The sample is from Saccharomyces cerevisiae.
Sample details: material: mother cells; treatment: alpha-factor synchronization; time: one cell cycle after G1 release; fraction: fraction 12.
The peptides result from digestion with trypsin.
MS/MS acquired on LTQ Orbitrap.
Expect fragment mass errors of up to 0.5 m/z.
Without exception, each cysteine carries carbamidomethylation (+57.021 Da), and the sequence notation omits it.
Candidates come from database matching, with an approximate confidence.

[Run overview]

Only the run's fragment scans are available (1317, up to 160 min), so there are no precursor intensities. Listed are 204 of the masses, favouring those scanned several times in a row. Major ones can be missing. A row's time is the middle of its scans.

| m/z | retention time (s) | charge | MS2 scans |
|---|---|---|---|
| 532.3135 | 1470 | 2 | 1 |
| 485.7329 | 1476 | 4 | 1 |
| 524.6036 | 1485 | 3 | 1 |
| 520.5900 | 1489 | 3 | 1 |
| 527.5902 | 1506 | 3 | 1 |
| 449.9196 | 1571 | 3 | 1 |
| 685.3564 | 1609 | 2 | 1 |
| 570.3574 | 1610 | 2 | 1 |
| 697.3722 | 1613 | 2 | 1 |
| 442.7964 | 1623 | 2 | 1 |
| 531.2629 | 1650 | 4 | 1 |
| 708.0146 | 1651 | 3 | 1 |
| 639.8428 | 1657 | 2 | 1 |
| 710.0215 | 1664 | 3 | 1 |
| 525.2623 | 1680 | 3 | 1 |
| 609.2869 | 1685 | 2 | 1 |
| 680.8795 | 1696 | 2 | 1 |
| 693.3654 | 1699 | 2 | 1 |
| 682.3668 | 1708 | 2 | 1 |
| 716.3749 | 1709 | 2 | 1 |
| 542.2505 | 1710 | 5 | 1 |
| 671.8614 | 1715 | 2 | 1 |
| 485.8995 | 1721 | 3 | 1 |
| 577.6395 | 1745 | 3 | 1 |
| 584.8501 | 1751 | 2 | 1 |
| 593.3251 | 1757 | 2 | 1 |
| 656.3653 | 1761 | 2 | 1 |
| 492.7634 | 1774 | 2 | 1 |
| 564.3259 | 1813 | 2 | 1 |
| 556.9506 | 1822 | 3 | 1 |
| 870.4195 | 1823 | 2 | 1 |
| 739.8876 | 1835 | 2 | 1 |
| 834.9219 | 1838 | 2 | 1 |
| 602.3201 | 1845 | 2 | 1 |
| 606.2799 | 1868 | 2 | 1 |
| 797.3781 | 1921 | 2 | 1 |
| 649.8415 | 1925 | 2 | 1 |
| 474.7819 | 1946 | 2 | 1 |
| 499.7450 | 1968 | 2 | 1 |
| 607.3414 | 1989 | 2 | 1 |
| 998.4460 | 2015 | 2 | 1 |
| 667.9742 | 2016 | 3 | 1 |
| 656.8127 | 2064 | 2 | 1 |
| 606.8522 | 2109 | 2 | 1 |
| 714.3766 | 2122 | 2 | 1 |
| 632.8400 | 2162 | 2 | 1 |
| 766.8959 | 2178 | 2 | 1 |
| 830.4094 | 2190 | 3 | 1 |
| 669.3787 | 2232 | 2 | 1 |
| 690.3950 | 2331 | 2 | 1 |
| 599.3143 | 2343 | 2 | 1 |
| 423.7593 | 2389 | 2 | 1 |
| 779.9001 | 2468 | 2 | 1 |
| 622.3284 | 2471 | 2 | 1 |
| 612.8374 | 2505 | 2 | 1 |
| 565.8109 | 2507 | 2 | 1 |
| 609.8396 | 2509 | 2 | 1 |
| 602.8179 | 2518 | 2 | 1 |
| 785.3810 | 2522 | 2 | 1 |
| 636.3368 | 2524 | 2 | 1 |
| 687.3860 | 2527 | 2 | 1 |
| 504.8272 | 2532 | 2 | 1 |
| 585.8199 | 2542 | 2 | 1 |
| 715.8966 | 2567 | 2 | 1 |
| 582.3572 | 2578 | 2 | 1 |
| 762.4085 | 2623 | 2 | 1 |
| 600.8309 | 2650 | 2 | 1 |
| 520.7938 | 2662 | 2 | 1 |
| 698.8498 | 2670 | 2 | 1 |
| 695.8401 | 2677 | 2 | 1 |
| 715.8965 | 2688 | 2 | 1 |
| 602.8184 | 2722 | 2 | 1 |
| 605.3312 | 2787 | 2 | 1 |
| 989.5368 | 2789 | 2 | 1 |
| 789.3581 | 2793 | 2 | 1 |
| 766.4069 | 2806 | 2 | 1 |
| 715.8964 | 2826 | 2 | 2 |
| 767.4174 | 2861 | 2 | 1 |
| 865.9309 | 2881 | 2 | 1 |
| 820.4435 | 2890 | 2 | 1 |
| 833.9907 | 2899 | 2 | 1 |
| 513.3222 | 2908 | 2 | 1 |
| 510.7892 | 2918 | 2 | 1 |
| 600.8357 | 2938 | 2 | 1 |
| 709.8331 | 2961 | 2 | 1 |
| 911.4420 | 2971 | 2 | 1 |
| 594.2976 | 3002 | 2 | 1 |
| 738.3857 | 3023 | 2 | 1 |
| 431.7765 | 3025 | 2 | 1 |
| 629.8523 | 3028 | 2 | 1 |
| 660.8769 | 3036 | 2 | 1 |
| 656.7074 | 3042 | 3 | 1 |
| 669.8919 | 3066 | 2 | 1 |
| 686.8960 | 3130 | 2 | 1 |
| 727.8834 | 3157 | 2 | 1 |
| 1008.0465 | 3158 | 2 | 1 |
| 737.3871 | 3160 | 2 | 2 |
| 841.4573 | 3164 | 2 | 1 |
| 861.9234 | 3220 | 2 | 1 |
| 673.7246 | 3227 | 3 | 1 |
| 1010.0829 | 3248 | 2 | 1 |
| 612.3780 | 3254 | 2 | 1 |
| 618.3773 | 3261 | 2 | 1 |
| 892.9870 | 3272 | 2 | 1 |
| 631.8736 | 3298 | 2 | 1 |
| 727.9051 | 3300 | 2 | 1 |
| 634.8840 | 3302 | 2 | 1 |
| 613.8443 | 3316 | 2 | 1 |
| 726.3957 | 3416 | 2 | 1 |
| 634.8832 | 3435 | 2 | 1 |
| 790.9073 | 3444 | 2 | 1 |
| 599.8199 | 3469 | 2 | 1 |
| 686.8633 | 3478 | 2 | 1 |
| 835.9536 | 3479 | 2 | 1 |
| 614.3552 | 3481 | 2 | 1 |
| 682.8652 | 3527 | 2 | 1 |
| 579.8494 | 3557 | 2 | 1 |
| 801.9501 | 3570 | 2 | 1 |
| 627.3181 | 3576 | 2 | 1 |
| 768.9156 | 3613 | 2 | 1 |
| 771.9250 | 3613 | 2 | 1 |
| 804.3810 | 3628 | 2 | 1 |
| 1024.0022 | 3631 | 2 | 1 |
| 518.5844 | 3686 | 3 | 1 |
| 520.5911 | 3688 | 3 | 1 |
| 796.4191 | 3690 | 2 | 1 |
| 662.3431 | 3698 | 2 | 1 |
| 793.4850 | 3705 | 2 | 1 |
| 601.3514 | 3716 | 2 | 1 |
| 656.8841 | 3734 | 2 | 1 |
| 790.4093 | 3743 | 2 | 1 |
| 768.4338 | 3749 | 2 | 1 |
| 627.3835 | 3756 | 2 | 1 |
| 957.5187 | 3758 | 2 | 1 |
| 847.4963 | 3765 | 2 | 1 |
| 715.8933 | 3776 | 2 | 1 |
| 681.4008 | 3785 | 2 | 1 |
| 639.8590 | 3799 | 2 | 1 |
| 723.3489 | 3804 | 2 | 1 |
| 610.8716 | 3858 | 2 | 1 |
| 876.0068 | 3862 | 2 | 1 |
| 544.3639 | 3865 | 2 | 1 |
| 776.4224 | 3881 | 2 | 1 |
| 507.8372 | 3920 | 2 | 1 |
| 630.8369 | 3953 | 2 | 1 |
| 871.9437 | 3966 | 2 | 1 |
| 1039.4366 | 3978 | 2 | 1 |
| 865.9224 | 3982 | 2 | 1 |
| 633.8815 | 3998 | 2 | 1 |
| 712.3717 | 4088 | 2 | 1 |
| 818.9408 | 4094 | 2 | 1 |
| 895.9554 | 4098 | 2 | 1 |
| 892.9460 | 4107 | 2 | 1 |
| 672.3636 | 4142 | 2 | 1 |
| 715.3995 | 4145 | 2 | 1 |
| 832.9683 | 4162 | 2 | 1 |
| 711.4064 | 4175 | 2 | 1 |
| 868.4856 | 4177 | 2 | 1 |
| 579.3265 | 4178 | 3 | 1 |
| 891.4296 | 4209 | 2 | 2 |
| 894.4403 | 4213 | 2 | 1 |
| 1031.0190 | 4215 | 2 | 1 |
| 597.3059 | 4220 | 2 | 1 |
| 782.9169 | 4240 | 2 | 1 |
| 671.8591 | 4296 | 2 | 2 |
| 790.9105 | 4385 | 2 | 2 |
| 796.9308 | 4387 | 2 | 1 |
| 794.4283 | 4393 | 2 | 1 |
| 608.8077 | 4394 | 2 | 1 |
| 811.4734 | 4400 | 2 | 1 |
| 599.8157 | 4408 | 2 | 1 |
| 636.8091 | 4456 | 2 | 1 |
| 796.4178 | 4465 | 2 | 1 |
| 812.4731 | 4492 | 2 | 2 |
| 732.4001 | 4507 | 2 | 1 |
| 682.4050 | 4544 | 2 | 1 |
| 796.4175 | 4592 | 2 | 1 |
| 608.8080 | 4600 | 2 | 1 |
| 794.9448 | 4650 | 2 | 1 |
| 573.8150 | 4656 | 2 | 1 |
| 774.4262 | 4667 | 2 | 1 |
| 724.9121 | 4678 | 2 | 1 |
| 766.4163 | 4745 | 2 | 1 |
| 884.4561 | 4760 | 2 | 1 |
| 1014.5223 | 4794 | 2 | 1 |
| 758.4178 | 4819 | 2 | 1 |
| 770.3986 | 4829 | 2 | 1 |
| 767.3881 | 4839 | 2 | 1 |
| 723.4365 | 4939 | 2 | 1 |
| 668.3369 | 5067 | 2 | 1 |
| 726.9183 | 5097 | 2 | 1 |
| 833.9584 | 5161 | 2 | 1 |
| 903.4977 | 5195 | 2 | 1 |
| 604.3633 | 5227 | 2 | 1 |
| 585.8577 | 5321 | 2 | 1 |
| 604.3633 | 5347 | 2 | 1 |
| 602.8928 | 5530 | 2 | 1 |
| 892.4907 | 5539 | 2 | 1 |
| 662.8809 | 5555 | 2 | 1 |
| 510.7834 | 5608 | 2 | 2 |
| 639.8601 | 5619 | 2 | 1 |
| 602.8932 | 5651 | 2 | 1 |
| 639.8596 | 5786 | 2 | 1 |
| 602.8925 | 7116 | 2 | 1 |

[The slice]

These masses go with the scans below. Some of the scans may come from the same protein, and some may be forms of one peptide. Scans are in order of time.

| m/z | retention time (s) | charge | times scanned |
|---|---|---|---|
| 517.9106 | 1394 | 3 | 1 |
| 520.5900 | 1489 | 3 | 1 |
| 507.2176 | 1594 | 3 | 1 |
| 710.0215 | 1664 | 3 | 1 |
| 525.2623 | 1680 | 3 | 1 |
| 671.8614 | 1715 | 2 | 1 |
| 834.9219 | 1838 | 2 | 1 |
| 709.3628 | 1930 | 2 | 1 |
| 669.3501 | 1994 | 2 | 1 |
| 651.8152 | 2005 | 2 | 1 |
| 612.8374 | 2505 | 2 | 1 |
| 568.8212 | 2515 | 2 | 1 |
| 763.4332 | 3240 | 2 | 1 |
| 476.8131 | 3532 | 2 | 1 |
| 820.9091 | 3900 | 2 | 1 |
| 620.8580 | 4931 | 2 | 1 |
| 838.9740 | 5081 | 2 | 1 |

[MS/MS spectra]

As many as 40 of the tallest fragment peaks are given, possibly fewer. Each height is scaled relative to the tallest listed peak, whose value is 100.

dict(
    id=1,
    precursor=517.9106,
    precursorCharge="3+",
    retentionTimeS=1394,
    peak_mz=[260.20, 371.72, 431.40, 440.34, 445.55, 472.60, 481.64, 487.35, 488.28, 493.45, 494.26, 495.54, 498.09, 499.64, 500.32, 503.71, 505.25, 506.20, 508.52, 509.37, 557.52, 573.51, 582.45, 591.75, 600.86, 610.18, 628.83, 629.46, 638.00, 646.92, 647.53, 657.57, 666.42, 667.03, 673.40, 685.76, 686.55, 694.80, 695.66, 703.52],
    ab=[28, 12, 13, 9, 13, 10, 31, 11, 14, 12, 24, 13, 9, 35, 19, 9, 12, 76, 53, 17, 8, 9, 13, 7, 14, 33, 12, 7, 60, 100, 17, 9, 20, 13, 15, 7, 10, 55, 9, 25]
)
Identified fragments:
ion	m/z
y2	260.20
y6++	371.72
y7++	440.34
y8++	498.09
y10++	610.18
y11++	666.42
y12++	694.80
b6	673.40
b10++	582.45
b11++	646.92
b12++	703.52
y9-H2O++	557.52
y12-H2O++	685.76
b11-H2O++	638.00
Possible sequences:
  YGLSHDHTHDEIK, probability 99%

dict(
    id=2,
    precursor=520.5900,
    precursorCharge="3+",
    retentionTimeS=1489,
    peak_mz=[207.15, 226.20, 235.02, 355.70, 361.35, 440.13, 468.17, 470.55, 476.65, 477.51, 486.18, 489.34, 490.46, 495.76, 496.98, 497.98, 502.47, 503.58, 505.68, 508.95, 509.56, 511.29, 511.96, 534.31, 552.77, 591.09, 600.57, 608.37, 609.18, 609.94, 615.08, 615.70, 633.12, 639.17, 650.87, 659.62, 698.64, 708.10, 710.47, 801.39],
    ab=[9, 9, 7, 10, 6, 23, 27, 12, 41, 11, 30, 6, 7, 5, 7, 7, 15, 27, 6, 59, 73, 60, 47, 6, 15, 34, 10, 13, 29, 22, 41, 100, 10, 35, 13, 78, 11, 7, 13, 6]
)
Identified fragments:
ion	m/z
y3	361.35
y6	710.47
y6++	355.70
y10++	591.09
y11++	659.62
y11+++	440.13
b5	608.37
b10++	600.57
b2-NH3	226.20
b12-H2O++	698.64
y8++ or y4	476.65
Possible sequences:
  NQHLDQNPHDLTK, probability 99%

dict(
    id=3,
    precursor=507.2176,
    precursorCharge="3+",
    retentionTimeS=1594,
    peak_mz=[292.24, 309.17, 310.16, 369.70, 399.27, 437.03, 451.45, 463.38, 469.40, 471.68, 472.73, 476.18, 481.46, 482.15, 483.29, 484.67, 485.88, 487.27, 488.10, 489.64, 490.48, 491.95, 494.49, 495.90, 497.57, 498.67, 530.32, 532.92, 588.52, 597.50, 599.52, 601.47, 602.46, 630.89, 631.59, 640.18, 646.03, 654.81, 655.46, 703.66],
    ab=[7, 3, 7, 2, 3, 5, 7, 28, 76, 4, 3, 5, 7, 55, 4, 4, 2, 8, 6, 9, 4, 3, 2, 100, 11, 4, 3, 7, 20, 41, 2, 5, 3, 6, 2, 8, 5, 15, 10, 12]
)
Identified fragments:
ion	m/z
y3	399.27
y4	530.32
y6++	369.70
y8++	532.92
y9++	597.50
y10++	654.81
y11++	703.66
y11+++	469.40
b8++	495.90
y9-H2O++	588.52
b3-H2O	309.17
Possible sequences:
  NPDEYYHAMHSR, probability 99%

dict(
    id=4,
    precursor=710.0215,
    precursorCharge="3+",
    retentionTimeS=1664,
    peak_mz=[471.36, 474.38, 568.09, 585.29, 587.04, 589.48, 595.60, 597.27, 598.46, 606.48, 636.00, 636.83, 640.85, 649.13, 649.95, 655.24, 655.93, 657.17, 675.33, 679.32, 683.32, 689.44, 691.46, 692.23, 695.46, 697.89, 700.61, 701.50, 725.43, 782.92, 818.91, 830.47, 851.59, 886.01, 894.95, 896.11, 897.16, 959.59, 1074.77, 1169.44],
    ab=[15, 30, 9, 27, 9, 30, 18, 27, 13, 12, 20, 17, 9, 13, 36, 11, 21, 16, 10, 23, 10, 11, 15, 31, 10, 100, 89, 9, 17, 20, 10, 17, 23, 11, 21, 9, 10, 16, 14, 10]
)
Identified fragments:
ion	m/z
b12++	691.46
y5 or b5	589.48
Possible sequences:
  TETKEQNEPKPVTGGEEVR, probability 60%

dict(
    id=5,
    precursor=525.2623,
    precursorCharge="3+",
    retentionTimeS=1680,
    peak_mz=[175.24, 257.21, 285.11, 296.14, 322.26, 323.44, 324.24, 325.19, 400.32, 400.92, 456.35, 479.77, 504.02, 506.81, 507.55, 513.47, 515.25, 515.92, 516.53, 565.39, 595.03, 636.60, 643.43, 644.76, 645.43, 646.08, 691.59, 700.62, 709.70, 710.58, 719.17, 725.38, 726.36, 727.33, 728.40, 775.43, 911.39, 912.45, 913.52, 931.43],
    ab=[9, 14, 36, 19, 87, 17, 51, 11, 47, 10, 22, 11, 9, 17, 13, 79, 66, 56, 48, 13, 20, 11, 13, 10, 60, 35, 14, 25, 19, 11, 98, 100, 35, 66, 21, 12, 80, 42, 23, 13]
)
Identified fragments:
ion	m/z
y1	175.24
y4	515.25
y5	643.43
y5++	322.26
y7++	400.32
y9++	513.47
y10++	595.03
y11++	645.43
y12++	719.17
y12+++	479.77
b2	285.11
b6	775.43
b8	931.43
b12++	700.62
b12-H2O++	691.59
a2	257.21
Possible sequences:
  HFTYPEGVKPQDR, probability 99%

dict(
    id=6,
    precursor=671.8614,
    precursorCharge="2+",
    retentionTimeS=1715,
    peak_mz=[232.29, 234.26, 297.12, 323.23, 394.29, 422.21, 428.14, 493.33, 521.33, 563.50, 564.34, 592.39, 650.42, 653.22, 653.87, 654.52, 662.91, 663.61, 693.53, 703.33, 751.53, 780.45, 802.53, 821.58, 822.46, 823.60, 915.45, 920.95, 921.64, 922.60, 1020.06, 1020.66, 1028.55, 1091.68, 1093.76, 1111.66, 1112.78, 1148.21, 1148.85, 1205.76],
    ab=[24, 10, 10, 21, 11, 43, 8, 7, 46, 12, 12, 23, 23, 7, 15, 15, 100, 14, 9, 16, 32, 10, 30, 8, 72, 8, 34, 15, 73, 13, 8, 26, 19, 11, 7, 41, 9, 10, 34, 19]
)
Identified fragments:
ion	m/z
y5	563.50
y6	650.42
y7	751.53
y8	822.46
y9	921.64
y10	1020.66
y11	1091.68
y12	1148.85
y13	1205.76
b4	323.23
b5	422.21
b6	521.33
b7	592.39
b8	693.53
b9	780.45
b3-H2O	234.26
a5	394.29
a6	493.33
prec-H2O++	662.91
y8 isotope	823.60
y9 isotope	922.60
Possible sequences:
  HGGAVVATSPLDGR[Label:13C(6)], probability 99%

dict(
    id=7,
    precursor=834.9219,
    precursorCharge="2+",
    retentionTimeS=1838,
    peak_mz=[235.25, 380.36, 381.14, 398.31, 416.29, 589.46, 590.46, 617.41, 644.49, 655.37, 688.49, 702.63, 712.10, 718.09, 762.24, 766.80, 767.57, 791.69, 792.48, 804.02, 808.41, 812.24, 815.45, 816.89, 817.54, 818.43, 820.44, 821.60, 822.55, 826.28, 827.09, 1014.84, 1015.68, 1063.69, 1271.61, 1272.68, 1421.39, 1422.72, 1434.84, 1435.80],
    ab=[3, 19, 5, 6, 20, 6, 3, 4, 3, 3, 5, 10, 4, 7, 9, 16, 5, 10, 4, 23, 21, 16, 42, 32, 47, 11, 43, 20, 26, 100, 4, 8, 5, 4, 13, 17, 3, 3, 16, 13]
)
Identified fragments:
ion	m/z
y5	589.46
y9	1014.84
y11	1271.61
y12	1434.84
y12++	718.09
y13++	766.80
b2	235.25
b3	398.31
b5	655.37
b13++	762.24
b3-H2O	380.36
b9-NH3	1063.69
b12-H2O++	702.63
prec-H2O++	826.28
y9 isotope	1015.68
y12 isotope	1435.80
Possible sequences:
  HPYAWPVTKPEDTK, probability 99%

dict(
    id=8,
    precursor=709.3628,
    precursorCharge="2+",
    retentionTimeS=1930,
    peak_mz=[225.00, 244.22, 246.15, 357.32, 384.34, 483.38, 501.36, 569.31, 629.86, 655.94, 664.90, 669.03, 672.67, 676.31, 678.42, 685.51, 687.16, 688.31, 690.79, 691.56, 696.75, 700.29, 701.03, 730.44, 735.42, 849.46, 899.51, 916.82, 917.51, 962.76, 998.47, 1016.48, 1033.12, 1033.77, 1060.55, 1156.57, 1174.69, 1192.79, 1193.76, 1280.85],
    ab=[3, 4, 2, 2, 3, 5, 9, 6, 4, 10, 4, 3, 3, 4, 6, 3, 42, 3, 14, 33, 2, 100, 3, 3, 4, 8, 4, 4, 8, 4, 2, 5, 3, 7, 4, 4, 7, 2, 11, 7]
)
Identified fragments:
ion	m/z
y8	849.46
y9	962.76
y10	1033.77
y11	1193.76
y12	1280.85
b5	569.31
a3	357.32
prec-H2O++	700.29
Possible sequences:
  HSCAILNDVGTPK[Label:13C(6)], probability 50%

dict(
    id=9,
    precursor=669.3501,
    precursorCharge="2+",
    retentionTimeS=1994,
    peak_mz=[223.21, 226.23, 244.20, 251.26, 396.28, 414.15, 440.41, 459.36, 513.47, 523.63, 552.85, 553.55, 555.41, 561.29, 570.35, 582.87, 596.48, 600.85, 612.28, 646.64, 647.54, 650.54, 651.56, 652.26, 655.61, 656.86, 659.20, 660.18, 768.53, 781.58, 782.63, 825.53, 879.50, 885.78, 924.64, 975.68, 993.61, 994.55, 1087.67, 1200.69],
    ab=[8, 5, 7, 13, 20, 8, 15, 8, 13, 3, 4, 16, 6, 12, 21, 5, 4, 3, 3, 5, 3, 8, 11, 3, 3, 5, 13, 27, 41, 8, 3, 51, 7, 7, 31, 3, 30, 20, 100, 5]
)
Identified fragments:
ion	m/z
y4	459.36
y7	768.53
y8	825.53
y9	924.64
y10	1087.67
y11	1200.69
y11++	600.85
b2	251.26
b3	414.15
b4	513.47
b5	570.35
b8	879.50
b8++	440.41
b3-H2O	396.28
a2	223.21
prec-H2O++	660.18
Possible sequences:
  HIYVGPPDVNAR, probability 99%

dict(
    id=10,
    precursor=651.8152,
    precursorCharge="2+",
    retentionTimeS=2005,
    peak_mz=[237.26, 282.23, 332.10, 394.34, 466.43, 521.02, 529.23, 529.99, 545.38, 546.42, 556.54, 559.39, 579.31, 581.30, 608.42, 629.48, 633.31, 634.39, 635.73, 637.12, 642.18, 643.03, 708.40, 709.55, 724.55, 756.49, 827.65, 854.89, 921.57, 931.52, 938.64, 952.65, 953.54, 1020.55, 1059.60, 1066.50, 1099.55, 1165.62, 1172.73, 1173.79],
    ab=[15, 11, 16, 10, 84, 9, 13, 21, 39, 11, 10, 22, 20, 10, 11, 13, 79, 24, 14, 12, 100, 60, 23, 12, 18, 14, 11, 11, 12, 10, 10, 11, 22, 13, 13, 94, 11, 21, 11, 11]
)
Identified fragments:
ion	m/z
y6	724.55
y8	953.54
y9	1066.50
y10	1165.62
b2	237.26
b5	579.31
b8	952.65
b9	1099.55
b3-H2O	332.10
Possible sequences:
  HVLNDCNVFGK, probability 99%

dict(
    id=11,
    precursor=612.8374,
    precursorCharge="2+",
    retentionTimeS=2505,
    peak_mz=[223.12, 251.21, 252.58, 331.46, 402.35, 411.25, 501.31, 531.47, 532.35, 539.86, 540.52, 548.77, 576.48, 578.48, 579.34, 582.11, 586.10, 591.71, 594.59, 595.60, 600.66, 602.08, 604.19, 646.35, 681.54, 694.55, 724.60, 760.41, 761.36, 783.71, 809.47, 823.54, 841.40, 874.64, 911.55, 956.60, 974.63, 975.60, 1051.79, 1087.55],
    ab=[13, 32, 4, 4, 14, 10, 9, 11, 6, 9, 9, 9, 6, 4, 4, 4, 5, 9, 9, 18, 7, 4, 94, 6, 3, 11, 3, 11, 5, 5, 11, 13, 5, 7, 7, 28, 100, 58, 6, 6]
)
Identified fragments:
ion	m/z
y3	331.46
y5	531.47
y6	646.35
y7	760.41
y9	974.63
y10	1087.55
b2	251.21
b5	579.34
b6	694.55
y9-H2O	956.60
a2	223.12
prec-H2O++	604.19
y7 isotope	761.36
y9 isotope	975.60
Possible sequences:
  HITINDLSVGR, probability 99%

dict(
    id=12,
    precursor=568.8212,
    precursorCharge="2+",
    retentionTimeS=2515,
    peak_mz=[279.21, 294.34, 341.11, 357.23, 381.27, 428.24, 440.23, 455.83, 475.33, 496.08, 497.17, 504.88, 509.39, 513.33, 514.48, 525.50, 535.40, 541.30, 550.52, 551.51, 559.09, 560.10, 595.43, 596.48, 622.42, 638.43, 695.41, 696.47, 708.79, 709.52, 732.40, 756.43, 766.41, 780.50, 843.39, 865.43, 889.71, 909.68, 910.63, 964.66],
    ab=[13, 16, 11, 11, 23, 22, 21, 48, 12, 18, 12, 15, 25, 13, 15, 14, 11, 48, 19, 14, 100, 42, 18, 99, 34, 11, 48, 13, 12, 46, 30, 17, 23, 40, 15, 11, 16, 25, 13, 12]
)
Identified fragments:
ion	m/z
y2	294.34
y3	381.27
y4	509.39
y5	596.48
y6	709.52
y7	780.50
y8	909.68
y9++	504.88
b4	357.23
b5	428.24
b6	541.30
b8	756.43
b9	843.39
a6	513.33
y8 isotope	910.63
Possible sequences:
  AGVEAISQSLR[Label:13C(6)], probability 99%

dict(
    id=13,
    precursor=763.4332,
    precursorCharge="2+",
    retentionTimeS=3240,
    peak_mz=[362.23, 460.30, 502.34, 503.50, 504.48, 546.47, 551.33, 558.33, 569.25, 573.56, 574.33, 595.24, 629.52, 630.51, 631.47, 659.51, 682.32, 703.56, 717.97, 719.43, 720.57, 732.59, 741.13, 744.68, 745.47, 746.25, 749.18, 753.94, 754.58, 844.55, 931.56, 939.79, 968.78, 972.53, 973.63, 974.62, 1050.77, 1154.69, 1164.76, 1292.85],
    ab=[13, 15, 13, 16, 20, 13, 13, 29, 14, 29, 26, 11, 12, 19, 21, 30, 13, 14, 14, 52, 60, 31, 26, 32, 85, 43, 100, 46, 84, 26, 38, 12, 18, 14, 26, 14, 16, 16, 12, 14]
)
Identified fragments:
ion	m/z
y5	569.25
y6	682.32
y10	1154.69
b7	844.55
y5-H2O	551.33
prec-H2O++	754.58
Possible sequences:
  ENKPIVYIPPLDK, probability 90%

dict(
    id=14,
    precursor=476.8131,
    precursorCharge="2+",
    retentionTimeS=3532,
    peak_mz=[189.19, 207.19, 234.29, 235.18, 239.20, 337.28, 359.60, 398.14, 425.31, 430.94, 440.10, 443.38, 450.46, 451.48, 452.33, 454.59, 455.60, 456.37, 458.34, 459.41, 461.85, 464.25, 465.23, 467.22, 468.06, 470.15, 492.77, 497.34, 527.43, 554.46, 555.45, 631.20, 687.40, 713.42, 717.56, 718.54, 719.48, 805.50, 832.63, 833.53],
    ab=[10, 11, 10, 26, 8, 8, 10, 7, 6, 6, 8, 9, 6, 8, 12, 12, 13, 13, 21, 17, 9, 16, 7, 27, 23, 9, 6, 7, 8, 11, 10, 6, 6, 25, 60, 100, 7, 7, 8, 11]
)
Identified fragments: nothing assigned
Possible sequences: no peptide assigned

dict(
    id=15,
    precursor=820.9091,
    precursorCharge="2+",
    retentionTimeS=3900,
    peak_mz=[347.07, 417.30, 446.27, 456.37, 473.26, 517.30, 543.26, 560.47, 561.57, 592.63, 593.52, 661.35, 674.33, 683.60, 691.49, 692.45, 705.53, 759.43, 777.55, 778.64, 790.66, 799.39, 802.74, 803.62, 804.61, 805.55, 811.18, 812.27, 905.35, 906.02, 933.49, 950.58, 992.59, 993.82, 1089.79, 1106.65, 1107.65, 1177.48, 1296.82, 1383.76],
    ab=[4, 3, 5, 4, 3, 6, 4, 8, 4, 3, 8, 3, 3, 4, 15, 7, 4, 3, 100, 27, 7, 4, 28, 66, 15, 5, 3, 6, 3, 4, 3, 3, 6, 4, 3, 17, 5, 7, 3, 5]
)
Identified fragments:
ion	m/z
y4	456.37
y5	593.52
y14++	777.55
b6	560.47
b6-NH3	543.26
prec-H2O++	812.27
b6 isotope	561.57
Possible sequences:
  SSSNAIEFVLHGHSR, probability 90%

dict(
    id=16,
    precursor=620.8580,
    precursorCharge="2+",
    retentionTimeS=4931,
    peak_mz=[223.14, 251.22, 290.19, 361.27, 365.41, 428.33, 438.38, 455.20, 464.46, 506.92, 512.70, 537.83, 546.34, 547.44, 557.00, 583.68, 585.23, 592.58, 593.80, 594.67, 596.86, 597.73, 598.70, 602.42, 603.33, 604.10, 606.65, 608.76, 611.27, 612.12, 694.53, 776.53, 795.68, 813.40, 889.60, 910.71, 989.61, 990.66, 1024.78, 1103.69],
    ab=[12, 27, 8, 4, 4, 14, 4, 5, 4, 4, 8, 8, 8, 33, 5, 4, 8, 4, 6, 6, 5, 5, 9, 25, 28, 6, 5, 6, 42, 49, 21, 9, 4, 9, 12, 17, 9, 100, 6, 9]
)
Identified fragments: nothing assigned
Possible sequences: no peptide assigned

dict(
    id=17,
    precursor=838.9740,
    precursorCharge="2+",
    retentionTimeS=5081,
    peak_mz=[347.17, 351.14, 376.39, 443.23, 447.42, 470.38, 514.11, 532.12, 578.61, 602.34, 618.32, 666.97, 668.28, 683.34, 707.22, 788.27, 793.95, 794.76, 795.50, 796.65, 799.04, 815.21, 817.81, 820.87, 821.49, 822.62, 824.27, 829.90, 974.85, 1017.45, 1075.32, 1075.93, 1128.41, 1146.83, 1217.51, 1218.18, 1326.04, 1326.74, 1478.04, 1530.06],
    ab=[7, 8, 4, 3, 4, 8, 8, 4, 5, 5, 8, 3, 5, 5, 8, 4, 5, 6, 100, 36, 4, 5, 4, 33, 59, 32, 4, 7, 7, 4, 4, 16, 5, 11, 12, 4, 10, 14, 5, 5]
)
Identified fragments: nothing assigned
Possible sequences: no reliable match

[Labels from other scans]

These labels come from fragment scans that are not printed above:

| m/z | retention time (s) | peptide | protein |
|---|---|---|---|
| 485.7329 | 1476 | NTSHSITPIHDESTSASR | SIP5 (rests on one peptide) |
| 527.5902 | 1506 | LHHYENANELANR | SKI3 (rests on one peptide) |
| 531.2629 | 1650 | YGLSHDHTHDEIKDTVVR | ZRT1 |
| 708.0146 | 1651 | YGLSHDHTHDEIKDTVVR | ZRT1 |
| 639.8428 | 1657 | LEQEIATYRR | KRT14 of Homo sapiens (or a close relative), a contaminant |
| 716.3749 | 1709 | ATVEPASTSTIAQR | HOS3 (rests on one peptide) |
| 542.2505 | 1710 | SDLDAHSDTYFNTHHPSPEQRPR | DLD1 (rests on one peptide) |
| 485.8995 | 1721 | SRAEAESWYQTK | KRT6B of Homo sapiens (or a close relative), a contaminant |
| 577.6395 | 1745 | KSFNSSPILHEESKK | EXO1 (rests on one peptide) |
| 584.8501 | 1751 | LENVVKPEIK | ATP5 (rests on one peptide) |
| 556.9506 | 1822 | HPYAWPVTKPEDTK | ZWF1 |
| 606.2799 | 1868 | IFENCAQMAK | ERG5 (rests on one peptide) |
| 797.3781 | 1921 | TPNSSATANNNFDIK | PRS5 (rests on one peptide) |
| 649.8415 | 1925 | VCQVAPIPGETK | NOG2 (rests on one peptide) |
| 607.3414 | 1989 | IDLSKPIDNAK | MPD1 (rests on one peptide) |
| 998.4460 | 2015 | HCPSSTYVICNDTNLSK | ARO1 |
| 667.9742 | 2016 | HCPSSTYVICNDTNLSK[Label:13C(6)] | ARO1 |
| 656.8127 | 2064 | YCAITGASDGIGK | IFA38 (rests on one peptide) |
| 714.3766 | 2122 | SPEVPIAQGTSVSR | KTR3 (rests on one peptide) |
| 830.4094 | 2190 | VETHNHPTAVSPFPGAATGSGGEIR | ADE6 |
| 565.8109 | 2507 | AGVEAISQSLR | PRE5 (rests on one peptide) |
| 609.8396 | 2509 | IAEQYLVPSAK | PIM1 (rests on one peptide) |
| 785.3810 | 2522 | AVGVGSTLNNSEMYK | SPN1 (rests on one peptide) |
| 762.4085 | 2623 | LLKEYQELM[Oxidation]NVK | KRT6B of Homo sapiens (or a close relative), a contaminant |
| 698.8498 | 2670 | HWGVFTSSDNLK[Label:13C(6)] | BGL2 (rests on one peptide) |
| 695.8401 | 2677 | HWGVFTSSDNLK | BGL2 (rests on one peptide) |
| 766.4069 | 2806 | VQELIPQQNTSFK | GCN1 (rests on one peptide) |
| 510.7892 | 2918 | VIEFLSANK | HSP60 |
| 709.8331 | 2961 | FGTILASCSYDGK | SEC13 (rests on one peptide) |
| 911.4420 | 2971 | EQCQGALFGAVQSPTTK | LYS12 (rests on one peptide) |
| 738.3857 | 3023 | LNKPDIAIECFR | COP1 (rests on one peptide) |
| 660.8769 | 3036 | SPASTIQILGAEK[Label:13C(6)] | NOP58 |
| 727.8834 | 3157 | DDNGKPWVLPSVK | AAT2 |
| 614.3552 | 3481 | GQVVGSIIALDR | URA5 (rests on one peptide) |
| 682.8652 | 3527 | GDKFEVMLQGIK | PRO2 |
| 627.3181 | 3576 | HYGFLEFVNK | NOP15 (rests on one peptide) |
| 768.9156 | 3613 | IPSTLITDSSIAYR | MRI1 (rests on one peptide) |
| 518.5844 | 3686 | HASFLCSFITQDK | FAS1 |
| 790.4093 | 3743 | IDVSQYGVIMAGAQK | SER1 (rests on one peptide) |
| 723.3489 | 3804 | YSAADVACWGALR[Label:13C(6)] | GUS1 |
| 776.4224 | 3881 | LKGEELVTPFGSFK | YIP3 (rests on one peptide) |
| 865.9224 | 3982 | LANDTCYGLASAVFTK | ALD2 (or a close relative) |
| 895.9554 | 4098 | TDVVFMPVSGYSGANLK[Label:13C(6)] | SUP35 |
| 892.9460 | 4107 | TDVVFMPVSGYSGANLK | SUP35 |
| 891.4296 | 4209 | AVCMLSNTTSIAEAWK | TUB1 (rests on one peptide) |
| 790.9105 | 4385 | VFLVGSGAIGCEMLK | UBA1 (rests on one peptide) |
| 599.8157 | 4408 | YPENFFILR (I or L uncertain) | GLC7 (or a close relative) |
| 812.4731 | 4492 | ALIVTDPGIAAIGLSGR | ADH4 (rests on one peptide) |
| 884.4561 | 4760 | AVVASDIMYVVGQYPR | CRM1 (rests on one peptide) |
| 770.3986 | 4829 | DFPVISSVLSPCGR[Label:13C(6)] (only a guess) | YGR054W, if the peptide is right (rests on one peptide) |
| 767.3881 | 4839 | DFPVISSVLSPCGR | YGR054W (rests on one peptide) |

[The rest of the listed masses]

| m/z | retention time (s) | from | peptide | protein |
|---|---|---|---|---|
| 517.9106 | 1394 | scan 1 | YGLSHDHTHDEIK | ZRT1 |
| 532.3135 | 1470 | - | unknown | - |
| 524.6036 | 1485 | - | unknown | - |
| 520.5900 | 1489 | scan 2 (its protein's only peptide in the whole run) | NQHLDQNPHDLTK | IPI1 (rests on one peptide) |
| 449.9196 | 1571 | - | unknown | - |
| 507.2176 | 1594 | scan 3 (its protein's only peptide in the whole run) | NPDEYYHAMHSR | UTP11 (rests on one peptide) |
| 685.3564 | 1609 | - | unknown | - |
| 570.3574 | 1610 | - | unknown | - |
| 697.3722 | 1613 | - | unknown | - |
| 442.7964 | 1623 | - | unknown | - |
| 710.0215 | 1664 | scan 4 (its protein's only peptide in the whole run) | TETKEQNEPKPVTGGEEVR (uncertain) | YIL161W, if the peptide is right (rests on one peptide) |
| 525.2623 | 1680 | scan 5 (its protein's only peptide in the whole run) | HFTYPEGVKPQDR | STP2 (rests on one peptide) |
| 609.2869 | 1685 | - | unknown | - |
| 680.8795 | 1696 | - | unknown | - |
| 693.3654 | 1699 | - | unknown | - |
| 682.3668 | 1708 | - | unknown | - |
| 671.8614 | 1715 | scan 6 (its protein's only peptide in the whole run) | HGGAVVATSPLDGR[Label:13C(6)] | ERV46 (rests on one peptide) |
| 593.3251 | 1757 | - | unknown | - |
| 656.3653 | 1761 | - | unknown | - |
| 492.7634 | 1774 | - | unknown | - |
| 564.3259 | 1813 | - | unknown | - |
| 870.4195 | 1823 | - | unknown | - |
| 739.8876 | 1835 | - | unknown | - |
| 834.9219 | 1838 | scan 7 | HPYAWPVTKPEDTK | ZWF1 |
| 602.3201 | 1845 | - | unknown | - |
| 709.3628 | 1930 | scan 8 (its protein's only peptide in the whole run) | HSCAILNDVGTPK[Label:13C(6)] (uncertain) | TCD2, if the peptide is right (rests on one peptide) |
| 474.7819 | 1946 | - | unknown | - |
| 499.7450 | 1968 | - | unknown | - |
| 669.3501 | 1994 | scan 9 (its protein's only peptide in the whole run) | HIYVGPPDVNAR | AFG2 (rests on one peptide) |
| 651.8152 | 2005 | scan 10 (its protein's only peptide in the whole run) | HVLNDCNVFGK | CWC27 (rests on one peptide) |
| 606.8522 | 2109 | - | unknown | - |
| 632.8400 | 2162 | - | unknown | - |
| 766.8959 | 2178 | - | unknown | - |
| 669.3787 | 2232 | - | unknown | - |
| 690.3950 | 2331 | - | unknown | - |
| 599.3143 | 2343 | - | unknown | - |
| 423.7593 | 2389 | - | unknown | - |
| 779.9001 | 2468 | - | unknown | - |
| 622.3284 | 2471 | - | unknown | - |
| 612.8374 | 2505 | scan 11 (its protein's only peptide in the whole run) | HITINDLSVGR | TSA2 (rests on one peptide) |
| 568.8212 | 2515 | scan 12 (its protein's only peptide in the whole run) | AGVEAISQSLR[Label:13C(6)] | PRE5 (rests on one peptide) |
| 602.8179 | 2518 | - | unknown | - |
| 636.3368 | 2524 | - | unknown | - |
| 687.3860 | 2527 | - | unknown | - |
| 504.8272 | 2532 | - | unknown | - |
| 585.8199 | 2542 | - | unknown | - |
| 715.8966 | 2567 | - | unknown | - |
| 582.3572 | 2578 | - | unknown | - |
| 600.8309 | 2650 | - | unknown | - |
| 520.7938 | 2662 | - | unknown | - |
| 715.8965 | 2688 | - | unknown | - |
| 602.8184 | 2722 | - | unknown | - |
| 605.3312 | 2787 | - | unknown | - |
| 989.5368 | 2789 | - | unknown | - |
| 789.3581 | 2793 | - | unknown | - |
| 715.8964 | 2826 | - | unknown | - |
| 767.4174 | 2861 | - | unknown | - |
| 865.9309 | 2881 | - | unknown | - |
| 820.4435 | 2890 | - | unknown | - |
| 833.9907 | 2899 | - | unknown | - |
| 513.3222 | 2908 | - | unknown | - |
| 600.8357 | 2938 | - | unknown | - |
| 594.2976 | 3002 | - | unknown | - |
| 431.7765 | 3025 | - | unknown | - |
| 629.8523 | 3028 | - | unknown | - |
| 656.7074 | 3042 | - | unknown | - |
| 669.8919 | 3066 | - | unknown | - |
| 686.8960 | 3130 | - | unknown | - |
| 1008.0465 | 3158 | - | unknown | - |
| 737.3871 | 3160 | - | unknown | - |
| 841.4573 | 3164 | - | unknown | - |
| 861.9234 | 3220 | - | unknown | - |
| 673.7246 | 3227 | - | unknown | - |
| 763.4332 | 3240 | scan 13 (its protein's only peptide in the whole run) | ENKPIVYIPPLDK | SET5 (rests on one peptide) |
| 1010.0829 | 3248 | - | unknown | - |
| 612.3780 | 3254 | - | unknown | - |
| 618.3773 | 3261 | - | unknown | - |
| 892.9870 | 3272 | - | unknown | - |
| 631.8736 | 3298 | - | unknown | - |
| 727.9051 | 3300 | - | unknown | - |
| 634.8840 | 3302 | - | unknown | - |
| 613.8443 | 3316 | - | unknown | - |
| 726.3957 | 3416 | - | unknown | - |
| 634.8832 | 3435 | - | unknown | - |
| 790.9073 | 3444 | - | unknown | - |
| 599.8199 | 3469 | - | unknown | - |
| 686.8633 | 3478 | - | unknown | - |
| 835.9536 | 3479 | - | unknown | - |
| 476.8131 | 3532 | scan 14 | unknown | - |
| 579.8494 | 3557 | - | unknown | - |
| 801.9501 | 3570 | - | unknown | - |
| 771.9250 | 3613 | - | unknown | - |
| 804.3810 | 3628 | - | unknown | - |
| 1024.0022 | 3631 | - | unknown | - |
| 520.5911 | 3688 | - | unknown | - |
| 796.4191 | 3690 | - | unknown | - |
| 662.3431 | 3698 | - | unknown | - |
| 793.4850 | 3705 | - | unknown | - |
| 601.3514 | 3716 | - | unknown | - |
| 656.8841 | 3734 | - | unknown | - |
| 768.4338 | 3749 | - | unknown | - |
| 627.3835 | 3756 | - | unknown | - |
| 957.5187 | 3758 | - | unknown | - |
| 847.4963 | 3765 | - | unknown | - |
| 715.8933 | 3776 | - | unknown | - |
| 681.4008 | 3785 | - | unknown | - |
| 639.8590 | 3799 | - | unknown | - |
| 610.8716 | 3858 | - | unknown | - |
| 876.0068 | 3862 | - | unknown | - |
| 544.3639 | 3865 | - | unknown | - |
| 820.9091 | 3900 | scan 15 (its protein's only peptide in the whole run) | SSSNAIEFVLHGHSR | MTC5 (rests on one peptide) |
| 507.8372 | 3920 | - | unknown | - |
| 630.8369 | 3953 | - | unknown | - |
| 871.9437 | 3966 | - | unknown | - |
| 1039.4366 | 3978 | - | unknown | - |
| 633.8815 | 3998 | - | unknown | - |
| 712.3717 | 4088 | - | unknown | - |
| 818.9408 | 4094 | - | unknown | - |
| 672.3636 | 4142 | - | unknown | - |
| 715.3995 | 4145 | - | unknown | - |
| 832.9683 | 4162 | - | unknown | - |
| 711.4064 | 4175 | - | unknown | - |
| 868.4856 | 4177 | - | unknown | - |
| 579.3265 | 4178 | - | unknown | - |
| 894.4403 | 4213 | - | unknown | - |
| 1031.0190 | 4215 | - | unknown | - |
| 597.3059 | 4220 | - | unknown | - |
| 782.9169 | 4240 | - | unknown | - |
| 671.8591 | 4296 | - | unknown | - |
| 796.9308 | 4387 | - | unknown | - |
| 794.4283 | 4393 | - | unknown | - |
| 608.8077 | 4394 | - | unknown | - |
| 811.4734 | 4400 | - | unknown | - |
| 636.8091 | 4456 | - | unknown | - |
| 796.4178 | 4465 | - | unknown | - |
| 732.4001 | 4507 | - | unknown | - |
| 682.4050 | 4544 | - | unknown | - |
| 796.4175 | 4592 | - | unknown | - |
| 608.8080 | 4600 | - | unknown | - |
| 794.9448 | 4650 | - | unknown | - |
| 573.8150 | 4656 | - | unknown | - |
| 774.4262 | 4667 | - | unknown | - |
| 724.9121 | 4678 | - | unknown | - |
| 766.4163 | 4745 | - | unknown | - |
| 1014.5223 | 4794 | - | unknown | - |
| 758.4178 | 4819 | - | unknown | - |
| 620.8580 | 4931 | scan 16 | unknown | - |
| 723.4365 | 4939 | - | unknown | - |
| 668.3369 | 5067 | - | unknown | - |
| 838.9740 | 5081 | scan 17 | unknown | - |
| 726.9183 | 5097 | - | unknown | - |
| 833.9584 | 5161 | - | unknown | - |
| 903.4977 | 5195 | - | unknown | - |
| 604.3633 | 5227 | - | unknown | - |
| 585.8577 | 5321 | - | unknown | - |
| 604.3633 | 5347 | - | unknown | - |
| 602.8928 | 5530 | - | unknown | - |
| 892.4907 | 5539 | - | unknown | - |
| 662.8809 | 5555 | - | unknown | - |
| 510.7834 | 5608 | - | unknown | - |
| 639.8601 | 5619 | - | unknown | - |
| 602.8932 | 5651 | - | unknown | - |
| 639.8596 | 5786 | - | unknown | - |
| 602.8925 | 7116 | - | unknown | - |